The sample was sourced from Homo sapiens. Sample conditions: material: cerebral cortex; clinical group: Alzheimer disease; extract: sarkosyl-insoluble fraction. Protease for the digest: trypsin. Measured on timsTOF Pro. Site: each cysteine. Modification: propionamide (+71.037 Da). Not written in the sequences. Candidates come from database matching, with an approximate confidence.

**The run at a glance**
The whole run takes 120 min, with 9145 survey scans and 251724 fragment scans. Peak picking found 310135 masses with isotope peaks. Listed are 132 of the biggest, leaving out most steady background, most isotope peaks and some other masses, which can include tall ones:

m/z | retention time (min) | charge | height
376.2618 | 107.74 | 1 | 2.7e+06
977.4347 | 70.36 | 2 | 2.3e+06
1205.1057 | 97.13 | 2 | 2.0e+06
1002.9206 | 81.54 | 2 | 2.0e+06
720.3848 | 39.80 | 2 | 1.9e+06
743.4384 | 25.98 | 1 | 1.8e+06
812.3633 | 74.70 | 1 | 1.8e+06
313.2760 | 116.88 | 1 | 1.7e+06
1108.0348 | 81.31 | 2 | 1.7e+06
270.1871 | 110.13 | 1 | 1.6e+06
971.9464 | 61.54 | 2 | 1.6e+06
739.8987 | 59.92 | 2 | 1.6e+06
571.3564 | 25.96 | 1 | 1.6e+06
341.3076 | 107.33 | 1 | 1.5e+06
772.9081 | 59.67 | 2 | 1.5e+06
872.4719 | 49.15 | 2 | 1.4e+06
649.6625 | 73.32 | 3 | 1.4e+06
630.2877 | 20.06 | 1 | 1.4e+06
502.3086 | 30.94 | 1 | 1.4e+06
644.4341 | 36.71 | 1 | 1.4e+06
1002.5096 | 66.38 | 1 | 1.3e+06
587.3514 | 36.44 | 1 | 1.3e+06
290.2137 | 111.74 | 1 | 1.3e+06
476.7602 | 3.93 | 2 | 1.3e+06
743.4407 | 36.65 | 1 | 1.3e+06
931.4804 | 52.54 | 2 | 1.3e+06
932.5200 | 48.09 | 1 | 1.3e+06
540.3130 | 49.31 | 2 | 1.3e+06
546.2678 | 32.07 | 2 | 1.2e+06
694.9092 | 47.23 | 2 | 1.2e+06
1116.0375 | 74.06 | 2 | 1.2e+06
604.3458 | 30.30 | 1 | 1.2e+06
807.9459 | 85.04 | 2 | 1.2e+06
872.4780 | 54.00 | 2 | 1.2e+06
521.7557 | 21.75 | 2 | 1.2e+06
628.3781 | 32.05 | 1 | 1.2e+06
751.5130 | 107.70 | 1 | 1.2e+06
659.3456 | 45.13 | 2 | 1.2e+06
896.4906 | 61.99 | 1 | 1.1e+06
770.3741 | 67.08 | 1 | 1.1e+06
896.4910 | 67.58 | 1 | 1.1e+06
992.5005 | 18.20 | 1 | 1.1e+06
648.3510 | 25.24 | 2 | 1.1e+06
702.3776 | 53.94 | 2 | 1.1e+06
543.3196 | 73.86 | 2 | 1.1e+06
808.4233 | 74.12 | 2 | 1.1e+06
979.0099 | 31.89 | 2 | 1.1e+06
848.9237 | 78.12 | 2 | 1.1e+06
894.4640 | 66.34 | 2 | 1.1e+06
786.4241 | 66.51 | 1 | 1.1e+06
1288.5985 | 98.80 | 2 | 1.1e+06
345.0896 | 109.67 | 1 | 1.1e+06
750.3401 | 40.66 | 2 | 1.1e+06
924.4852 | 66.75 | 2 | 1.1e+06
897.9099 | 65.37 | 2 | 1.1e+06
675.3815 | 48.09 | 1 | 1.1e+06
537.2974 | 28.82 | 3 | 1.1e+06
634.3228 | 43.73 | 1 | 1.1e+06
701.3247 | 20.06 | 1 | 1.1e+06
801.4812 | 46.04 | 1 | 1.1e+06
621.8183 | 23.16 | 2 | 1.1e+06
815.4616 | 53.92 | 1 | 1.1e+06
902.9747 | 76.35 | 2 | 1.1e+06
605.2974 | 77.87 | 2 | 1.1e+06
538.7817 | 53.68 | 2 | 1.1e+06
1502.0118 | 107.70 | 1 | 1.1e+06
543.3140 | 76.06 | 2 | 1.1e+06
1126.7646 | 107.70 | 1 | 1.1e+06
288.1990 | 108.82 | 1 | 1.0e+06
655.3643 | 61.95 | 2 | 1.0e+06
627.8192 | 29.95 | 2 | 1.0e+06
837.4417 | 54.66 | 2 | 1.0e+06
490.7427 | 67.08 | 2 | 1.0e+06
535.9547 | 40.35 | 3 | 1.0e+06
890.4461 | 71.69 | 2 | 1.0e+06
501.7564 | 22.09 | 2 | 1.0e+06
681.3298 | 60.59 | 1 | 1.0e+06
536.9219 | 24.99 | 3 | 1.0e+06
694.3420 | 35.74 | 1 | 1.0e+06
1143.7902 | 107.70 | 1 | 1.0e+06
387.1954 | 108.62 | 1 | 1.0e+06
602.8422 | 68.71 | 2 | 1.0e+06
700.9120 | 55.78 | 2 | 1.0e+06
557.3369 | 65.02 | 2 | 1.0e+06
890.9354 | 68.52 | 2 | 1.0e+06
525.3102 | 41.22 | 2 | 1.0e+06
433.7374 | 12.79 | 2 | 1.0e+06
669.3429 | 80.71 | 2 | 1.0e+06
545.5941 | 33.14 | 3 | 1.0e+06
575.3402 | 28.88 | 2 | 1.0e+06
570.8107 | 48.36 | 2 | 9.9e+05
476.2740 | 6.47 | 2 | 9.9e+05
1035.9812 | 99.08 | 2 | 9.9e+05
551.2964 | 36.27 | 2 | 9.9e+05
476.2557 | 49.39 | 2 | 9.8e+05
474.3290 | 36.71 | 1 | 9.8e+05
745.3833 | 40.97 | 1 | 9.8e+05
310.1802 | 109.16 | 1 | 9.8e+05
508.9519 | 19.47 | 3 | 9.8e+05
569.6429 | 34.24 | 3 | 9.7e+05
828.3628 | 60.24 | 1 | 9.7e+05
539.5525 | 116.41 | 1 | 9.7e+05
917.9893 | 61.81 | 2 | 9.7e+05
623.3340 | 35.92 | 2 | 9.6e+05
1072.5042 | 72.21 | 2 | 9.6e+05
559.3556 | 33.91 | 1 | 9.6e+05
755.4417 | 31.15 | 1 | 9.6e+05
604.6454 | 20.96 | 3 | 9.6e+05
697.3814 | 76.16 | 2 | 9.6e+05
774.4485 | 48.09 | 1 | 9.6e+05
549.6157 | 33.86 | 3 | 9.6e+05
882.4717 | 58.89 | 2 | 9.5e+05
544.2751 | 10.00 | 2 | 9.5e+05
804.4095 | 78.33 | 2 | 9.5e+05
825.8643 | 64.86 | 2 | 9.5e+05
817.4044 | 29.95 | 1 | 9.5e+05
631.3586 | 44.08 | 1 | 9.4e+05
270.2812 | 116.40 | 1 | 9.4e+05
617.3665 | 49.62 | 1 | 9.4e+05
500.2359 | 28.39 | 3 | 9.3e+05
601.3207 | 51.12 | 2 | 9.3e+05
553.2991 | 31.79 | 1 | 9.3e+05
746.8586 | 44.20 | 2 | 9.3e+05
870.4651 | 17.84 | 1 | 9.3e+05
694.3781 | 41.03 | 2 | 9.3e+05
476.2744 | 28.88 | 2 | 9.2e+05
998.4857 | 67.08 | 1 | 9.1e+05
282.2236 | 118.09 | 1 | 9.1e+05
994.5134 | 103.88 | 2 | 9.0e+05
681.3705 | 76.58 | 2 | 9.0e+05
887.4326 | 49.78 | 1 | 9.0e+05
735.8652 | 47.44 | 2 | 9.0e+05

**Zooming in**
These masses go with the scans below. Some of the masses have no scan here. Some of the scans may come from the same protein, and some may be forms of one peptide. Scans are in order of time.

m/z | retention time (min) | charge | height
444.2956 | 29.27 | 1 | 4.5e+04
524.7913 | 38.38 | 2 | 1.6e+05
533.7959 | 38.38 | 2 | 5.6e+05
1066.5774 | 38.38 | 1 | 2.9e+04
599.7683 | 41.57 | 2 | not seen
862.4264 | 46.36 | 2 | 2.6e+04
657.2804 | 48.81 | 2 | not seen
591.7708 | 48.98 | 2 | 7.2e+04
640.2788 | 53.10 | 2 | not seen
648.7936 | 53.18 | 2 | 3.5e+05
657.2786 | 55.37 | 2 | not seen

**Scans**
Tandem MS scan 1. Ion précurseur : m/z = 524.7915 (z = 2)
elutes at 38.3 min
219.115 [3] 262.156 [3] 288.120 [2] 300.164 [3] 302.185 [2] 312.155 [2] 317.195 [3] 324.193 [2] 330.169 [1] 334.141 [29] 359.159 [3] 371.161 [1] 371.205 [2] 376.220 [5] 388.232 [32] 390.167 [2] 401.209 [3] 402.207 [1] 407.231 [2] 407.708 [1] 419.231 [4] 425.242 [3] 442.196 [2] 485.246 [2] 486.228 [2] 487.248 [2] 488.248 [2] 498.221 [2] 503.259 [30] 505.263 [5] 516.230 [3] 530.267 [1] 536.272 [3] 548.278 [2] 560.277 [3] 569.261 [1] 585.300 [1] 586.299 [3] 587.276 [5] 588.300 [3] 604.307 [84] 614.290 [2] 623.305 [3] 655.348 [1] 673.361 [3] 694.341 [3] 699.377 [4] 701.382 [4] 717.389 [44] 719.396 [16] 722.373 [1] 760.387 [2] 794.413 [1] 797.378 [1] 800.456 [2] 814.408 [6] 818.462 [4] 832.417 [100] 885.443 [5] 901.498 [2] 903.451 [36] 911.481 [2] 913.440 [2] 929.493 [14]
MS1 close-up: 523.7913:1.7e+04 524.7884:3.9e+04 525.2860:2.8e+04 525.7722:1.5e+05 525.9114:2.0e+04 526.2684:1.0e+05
Explained peaks: y4 (376.22); y5 +E (505.26); y7 +LT (719.40); y8 +V (818.46); y9 +T[Dehydrated] (901.50); b6 (673.36); b7 +S (760.39); y5-H2O (487.25); y6-H2O (588.30); y7-H2O (701.38); y8-H2O (800.46); b6-H2O (655.35); a3 (302.19)
Proposed peptides: {"FT[Dehydrated]VLTESAAK": 0.40}
From: Neurofilament light polypeptide (NEFL, P07196), if the peptide is right

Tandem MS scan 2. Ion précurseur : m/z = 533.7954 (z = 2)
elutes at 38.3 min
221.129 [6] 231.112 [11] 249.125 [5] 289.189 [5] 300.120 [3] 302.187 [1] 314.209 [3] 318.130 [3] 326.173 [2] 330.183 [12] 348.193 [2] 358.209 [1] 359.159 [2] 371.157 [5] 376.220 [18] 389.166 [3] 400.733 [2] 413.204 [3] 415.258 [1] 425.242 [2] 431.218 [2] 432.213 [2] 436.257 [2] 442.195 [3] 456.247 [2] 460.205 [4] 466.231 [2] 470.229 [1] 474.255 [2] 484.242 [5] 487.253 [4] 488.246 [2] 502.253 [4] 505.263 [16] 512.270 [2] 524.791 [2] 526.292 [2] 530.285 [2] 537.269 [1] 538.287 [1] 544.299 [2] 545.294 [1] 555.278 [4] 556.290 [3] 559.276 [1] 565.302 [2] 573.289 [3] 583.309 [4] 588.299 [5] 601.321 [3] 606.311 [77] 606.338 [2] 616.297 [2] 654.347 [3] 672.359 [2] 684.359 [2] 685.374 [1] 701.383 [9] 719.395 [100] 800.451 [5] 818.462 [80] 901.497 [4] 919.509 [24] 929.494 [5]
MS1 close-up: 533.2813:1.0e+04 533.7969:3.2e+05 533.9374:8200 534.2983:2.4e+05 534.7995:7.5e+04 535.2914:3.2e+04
Explained peaks: y3 +AAK (289.19); y4 +S (376.22); y5 +E (505.26); y6 +T (606.31); y7 +L (719.40); y8 +V (818.46); y9 +T (919.51); b2 +FT (249.13); b3 +V (348.19); y4-H2O (358.21); y5-H2O (487.25); y6-H2O (588.30); y7-H2O (701.38); y8-H2O (800.45); y8-H2O++ (400.73); y9-H2O (901.50); b2-H2O (231.11); b3-H2O (330.18); a2 (221.13); precursor-H2O++ (524.79); internal TES-H2O (300.12); internal TVL (314.21); internal TES (318.13); internal ESAA (359.16); internal TESA (389.17); internal TVLT (415.26); internal LTES (431.22)
Proposed peptides: {"FTVLTESAAK": 0.99}
From: Neurofilament light polypeptide (NEFL, P07196)

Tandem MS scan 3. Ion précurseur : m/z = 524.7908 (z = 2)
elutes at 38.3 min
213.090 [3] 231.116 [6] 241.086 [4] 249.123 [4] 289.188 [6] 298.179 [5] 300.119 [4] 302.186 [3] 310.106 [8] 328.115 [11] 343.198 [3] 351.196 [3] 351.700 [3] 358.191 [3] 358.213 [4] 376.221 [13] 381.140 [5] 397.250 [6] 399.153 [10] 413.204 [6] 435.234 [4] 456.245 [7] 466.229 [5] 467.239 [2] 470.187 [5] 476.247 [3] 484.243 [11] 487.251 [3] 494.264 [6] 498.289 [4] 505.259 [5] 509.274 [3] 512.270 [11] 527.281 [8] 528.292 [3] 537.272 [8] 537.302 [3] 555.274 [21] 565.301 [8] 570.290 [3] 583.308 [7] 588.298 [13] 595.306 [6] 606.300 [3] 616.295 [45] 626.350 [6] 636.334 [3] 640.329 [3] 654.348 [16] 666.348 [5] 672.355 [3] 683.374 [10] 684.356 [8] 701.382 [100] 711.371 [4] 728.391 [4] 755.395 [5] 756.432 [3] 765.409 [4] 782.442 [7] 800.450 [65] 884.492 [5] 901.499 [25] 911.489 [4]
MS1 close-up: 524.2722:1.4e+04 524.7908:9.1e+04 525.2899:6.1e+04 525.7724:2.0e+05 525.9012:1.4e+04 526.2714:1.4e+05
Compared with scan 2, the neutral mass is about 18.01 Da lighter. Recurring here: that scan's b2, y3, y4 and y5. Shifted by that mass: that scan's y6 to 588.30, y7 to 701.38, y8 to 800.45, y9 to 901.50.
Explained peaks: y3 +AAK (289.19); y4 +S (376.22); y5 +E (505.26); y6 +T[Dehydrated] (588.30); y7 +L (701.38); y7++ (351.20); y8 +V (800.45); y9 +T (901.50); b2 +FT (249.12); y4-H2O (358.21); y5-H2O (487.25); y6-H2O (570.29); y7-H2O (683.37); y7-NH3 (684.36); y8-H2O (782.44); b2-H2O (231.12); internal T[Dehydrated]ES (300.12); internal LT[Dehydrated]ES (413.20)
Proposed peptides: {"FTVLT[Dehydrated]ESAAK": 0.85}
From: Neurofilament light polypeptide (NEFL, P07196)

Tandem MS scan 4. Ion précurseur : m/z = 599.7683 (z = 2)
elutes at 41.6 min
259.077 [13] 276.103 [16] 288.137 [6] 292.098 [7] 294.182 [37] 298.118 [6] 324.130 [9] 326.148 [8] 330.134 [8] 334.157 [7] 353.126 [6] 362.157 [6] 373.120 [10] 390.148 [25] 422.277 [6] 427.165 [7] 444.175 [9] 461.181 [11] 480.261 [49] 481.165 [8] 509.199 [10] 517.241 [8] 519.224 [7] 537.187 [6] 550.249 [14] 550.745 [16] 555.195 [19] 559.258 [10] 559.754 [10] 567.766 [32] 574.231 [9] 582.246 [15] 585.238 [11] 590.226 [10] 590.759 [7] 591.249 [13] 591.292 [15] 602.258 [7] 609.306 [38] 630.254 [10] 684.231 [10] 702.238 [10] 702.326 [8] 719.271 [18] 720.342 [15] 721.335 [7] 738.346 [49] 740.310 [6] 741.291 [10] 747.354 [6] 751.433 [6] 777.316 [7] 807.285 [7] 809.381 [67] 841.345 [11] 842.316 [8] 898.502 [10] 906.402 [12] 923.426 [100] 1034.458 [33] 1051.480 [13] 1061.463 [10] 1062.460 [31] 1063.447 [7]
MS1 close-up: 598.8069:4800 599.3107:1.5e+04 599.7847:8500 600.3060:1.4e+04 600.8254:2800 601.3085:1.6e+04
Explained peaks: y2 +FK (294.18); y3 +W (480.26); y4 +E (609.31); y5 +E (738.35); y6 +A (809.38); y7 +N (923.43); y8 +Q (1051.48); b2 +M[Oxidation]Q (276.10); b3 +N (390.15); b4 +A (461.18); b5 +E (590.23); b6 +E (719.27); y4-H2O (591.29); y5-H2O (720.34); y7-NH3 (906.40); y8-NH3 (1034.46); y8-H2O++ (517.24); b2-NH3 (259.08); b3-CH4SO (326.15); b3-NH3 (373.12); b6-NH3 (702.24); b7-CH4SO (841.35); precursor-CH4SO++ (567.77); precursor-H2O++ (590.76); precursor-NH3++ (591.25); internal WF (334.16); internal NAEE (444.18)
Proposed peptides: {"M[Oxidation]QNAEEWFK": 0.99}
From: Neurofilament light polypeptide (NEFL, P07196)

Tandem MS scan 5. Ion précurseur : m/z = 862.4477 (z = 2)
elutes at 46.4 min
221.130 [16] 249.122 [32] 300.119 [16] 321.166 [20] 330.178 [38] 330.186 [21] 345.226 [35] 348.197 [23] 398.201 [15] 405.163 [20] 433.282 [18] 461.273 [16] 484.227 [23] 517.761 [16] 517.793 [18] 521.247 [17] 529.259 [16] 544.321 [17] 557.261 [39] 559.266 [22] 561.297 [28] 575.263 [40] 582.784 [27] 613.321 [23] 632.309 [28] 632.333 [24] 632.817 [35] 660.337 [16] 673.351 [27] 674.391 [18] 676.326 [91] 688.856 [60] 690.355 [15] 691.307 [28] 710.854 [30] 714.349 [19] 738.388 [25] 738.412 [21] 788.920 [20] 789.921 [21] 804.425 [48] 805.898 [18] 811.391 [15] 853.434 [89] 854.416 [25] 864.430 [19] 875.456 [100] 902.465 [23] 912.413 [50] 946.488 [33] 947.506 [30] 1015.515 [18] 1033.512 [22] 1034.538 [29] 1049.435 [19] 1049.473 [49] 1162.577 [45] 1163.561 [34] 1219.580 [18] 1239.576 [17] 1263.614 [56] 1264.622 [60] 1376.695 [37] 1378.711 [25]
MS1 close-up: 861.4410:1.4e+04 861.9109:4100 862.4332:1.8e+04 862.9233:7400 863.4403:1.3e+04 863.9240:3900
Relative to scan 2, this peptide measures about 657.30 Da heavier. Recurring here: that scan's b2 and b3. Moved by the same mass: that scan's y3 to 946.49 (y9 here), y4 to 1033.51 (y10 here), y5 to 1162.58 (y11 here), y6 to 1263.61 (y12 here), y7 to 1376.70 (y13 here).
Explained peaks: y3 +AVR (345.23); y5 +TD (561.30); y6 +N[Deamidated] (676.33); y7 +K (804.43); y8 +A (875.46); y9 +A (946.49); y10 +S (1033.51); y11 +E (1162.58); y12 +T (1263.61); y12++ (632.31); y13 +L (1376.70); y13++ (688.86); y14++ +V (738.39); y15++ +T (788.92); b2 +FT (249.12); b3 +V (348.20); b4 +L (461.27); b12 (1264.62); b12++ (632.82); y10-H2O (1015.52); b3-H2O (330.18); b5-H2O (544.32); b6-H2O (673.35); b9-H2O (902.47); a2 (221.13); a4 (433.28); precursor-H2O++ (853.43)
Proposed peptides: {"FTVLTESAAKN[Deamidated]TDAVR": 0.98}
From: Neurofilament light polypeptide (NEFL, P07196)

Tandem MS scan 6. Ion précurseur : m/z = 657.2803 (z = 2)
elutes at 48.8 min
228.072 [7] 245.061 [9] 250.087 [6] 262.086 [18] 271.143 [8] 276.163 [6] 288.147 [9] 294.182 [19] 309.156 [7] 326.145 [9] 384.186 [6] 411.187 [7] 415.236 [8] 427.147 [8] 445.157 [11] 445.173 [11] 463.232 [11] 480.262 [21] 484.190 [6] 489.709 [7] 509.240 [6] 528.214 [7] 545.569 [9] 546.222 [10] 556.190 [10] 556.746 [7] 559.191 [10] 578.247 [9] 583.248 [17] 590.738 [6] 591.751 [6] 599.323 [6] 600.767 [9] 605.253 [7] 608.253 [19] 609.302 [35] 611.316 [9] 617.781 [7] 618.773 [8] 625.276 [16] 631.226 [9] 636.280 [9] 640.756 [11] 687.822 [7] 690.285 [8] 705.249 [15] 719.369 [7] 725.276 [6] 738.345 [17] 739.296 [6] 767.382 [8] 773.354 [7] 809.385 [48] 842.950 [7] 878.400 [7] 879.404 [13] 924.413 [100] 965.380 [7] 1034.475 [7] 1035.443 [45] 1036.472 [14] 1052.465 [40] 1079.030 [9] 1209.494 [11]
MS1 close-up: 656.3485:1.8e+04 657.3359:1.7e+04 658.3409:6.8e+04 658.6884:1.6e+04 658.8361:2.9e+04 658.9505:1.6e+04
Compared with scan 4, the neutral mass is about 115.02 Da heavier. Recurring here: scan 4's y2, y3, y4, y5 and y6. Moved by the same mass: scan 4's b5 to 705.25 (b6 here).
Explained peaks: y2 +FK (294.18); y3 +W (480.26); y4 +E (609.30); y5 +E (738.35); y6 +A (809.39); y7 +N[Deamidated] (924.41); y8 +Q (1052.47); b2 +NM[Oxidation] (262.09); b6 (705.25); y3-NH3 (463.23); y8-H2O (1034.48); y8-NH3 (1035.44); y9-NH3++ (591.75); b2-NH3 (245.06); b3-CH4SO (326.15); b5-NH3 (559.19); precursor-CH4SO++ (625.28); internal N[Deamidated]AEE (445.16); internal EEW (445.17)
Proposed peptides: {"NM[Oxidation]QN[Deamidated]AEEWFK": 0.99}
From: Neurofilament light polypeptide (NEFL, P07196)

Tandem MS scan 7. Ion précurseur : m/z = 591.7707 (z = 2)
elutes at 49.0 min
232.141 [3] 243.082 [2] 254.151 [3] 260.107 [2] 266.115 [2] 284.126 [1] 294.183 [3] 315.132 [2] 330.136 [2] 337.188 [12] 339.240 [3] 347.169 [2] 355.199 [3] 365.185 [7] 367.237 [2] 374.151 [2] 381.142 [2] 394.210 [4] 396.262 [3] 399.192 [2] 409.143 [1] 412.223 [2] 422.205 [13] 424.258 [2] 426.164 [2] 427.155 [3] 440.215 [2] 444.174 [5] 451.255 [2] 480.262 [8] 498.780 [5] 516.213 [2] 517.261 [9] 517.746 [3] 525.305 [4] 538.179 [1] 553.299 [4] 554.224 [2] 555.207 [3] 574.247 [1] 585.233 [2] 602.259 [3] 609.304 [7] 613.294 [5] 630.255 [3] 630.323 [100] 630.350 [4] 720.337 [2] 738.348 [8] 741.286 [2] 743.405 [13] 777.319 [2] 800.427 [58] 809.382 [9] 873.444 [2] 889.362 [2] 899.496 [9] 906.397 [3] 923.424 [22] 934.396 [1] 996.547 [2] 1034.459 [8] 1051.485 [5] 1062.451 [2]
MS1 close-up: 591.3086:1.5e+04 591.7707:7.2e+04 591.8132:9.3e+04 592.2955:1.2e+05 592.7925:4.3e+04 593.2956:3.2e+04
Against scan 4, the neutral mass is about 16.00 Da lighter. Recurring here: that scan's y2, y3, y4, y5, y6, y7 and y8. Shifted by that mass: that scan's b2 to 260.11, b3 to 374.15.
Explained peaks: y2 +FK (294.18); y3 +W (480.26); y4 +E (609.30); y5 +E (738.35); y6 +A (809.38); y7 +N (923.42); y8 +Q (1051.49); b2 +MQ (260.11); b3 +N (374.15); b7 (889.36); y5-H2O (720.34); y7-NH3 (906.40); y8-NH3 (1034.46); b2-NH3 (243.08); internal NAE (315.13); internal NAEE (444.17); internal AEEW (516.21)
Proposed peptides: {"MQNAEEWFK": 0.99}
From: Neurofilament light polypeptide (NEFL, P07196)

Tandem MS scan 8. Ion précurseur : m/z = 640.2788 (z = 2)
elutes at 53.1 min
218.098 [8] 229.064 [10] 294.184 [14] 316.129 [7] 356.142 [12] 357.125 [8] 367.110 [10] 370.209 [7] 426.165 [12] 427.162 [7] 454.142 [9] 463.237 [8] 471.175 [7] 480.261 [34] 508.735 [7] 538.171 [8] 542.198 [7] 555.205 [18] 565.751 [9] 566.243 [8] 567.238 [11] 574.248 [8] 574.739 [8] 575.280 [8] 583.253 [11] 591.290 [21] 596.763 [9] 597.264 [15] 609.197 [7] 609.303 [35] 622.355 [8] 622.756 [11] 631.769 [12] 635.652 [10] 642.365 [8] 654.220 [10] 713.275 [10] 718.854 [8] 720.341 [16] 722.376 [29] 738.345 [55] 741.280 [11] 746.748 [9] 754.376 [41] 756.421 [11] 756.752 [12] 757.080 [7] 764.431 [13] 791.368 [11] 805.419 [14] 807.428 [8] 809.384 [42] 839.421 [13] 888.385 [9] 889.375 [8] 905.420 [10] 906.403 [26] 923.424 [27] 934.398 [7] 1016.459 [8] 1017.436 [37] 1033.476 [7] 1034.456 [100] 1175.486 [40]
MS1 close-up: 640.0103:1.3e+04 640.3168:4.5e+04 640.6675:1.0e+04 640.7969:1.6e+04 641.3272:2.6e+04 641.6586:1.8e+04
Explained peaks: y2 +FK (294.18); y3 +W (480.26); y4 +E (609.30); y5 +E (738.35); y6 +A (809.38); y7 +N (923.42); y8 +Q[Ammonia-loss] (1034.46); y9++ +M (583.25); b3 +NMQ[Ammonia-loss] (357.13); b5 +NA (542.20); y3-NH3 (463.24); y4-H2O (591.29); y5-H2O (720.34); y6-H2O (791.37); y7-H2O (905.42); y7-NH3 (906.40); y8-NH3 (1017.44); y9-H2O++ (574.25); y9-NH3++ (574.74); b2-NH3 (229.06); b4-NH3 (454.14); b6-NH3 (654.22); a2 (218.10); internal EW (316.13); internal Q[Ammonia-loss]NAE (426.17)
Proposed peptides: {"NMQ[Ammonia-loss]NAEEWFK": 0.40, "NMQN[Ammonia-loss]AEEWFK": 0.30}
From: Neurofilament light polypeptide (NEFL, P07196), if the peptide is right

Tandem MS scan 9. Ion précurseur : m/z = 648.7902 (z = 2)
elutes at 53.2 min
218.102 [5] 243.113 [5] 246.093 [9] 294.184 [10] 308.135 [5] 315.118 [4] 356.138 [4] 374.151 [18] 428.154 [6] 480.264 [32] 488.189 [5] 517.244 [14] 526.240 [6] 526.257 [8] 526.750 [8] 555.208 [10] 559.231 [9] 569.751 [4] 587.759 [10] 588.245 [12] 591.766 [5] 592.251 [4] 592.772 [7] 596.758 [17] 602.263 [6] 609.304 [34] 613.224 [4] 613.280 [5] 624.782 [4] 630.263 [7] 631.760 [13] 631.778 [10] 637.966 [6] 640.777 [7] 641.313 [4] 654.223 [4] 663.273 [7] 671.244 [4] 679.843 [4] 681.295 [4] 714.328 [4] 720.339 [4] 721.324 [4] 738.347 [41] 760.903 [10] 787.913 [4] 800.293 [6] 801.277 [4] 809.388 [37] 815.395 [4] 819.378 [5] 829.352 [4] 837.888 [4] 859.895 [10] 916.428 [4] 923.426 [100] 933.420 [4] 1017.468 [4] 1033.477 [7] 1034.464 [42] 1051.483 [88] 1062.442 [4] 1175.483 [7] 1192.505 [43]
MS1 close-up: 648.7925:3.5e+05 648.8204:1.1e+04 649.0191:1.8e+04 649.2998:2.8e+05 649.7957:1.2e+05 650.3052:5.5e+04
Against scan 7, the neutral mass is about 114.04 Da heavier. The peaks in common include scan 7's y2, y3, y4, y5, y6, y7 and y8. Moved by the same mass: that scan's b2 to 374.15 (b3 here), b3 to 488.19 (b4 here).
Explained peaks: y2 +FK (294.18); y3 +W (480.26); y4 +E (609.30); y5 +E (738.35); y6 +A (809.39); y7 +N (923.43); y8 +Q (1051.48); y8++ (526.24); y9++ +M (591.77); b2 +NM (246.09); b3 +Q (374.15); b4 +N (488.19); b5 +A (559.23); y5-H2O (720.34); y5-NH3 (721.32); y8-H2O (1033.48); y8-NH3 (1034.46); y8-H2O++ (517.24); b3-H2O (356.14); b6-NH3 (671.24); b7-NH3 (800.29)
Proposed peptides: {"NMQNAEEWFK": 0.99}
From: Neurofilament light polypeptide (NEFL, P07196)

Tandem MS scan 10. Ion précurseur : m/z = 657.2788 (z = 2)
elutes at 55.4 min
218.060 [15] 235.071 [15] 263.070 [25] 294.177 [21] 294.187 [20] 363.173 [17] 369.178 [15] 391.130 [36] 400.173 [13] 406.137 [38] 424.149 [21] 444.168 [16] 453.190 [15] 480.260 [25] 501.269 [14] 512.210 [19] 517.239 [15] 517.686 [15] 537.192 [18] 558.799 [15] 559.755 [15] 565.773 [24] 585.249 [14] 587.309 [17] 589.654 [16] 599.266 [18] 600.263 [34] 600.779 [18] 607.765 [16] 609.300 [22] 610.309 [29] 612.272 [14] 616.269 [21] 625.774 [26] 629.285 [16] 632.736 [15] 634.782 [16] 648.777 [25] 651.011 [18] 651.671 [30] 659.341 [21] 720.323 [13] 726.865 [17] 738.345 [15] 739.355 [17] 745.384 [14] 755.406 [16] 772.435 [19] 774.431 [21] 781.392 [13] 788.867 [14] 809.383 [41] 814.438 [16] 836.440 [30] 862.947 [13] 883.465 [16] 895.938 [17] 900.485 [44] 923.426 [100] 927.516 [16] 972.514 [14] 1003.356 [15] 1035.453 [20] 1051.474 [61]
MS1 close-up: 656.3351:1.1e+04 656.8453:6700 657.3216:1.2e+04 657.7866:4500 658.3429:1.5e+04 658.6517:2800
Same precursor as scan 6, but 7 min later. A modification may sit on another residue here, which would move the fragments between the two sites. The peaks in common include scan 6's y3, y4, y5 and y6.
Explained peaks: y3 +WFK (480.26); y4 +E (609.30); y5 +E (738.35); y6 +A (809.38); y7 +N (923.43); y8 +Q (1051.47); b2 +N[Deamidated]M[Oxidation] (263.07); b3 +Q (391.13); y8-H2O++ (517.24); b5-CH4SO (512.21)
Proposed peptides: {"N[Deamidated]M[Oxidation]QNAEEWFK": 0.99}
From: Neurofilament light polypeptide (NEFL, P07196)

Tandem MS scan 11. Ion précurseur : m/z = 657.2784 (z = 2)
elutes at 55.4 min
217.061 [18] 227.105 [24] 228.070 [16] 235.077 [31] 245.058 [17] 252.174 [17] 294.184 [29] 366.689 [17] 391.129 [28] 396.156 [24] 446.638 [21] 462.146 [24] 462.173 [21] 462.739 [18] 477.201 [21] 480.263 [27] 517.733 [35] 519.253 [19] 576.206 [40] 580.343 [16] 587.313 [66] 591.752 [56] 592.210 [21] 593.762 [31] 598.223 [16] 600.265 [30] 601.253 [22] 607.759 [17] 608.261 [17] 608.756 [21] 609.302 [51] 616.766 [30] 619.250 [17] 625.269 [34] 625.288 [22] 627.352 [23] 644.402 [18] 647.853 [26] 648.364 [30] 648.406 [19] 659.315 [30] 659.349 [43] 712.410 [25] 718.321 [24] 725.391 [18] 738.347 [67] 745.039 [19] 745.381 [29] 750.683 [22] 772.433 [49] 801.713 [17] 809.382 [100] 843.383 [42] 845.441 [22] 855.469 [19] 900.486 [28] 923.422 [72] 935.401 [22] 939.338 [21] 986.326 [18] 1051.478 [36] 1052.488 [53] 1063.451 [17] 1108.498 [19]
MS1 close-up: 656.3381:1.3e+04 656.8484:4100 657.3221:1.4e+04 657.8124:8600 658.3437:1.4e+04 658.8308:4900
The same precursor as scan 10 and at about the same time. Shared peaks include that scan's b3, y3, y4, y5, y6, y7 and y8.
Explained peaks: y2 +FK (294.18); y3 +W (480.26); y4 +E (609.30); y5 +E (738.35); y6 +A (809.38); y7 +N (923.42); y8 +Q (1051.48); b3 +N[Deamidated]M[Oxidation]Q (391.13); b5 +NA (576.21); y8-NH3++ (517.73); b2-H2O (245.06); a2 (235.08)
Proposed peptides: {"N[Deamidated]M[Oxidation]QNAEEWFK": 0.60, "NM[Oxidation]Q[Deamidated]NAEEWFK": 0.35}
From: Neurofilament light polypeptide (NEFL, P07196)

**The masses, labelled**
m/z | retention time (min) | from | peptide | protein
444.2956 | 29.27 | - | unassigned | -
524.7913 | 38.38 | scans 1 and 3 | FTVLT[Dehydrated]ESAAK | NEFL
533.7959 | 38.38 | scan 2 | FTVLTESAAK | NEFL
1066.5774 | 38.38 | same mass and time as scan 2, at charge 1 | FTVLTESAAK | NEFL
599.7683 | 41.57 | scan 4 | M[Oxidation]QNAEEWFK | NEFL
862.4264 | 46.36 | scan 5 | FTVLTESAAKN[Deamidated]TDAVR | NEFL
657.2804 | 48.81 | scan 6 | NM[Oxidation]QN[Deamidated]AEEWFK | NEFL
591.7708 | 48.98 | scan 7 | MQNAEEWFK | NEFL
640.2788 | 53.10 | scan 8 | NMQ[Ammonia-loss]NAEEWFK (only a guess) | NEFL, if the peptide is right
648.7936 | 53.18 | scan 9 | NMQNAEEWFK | NEFL
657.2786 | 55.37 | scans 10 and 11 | N[Deamidated]M[Oxidation]QNAEEWFK | NEFL

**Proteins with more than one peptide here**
- Scans 2, 3, 4, 5, 6, 7, 9, 10 and 11: 4 peptides of Neurofilament light polypeptide (NEFL, P07196). These scans cover residues 272-281 and 284-299 of its 543 residues. Scans 1 and 8 may belong here too.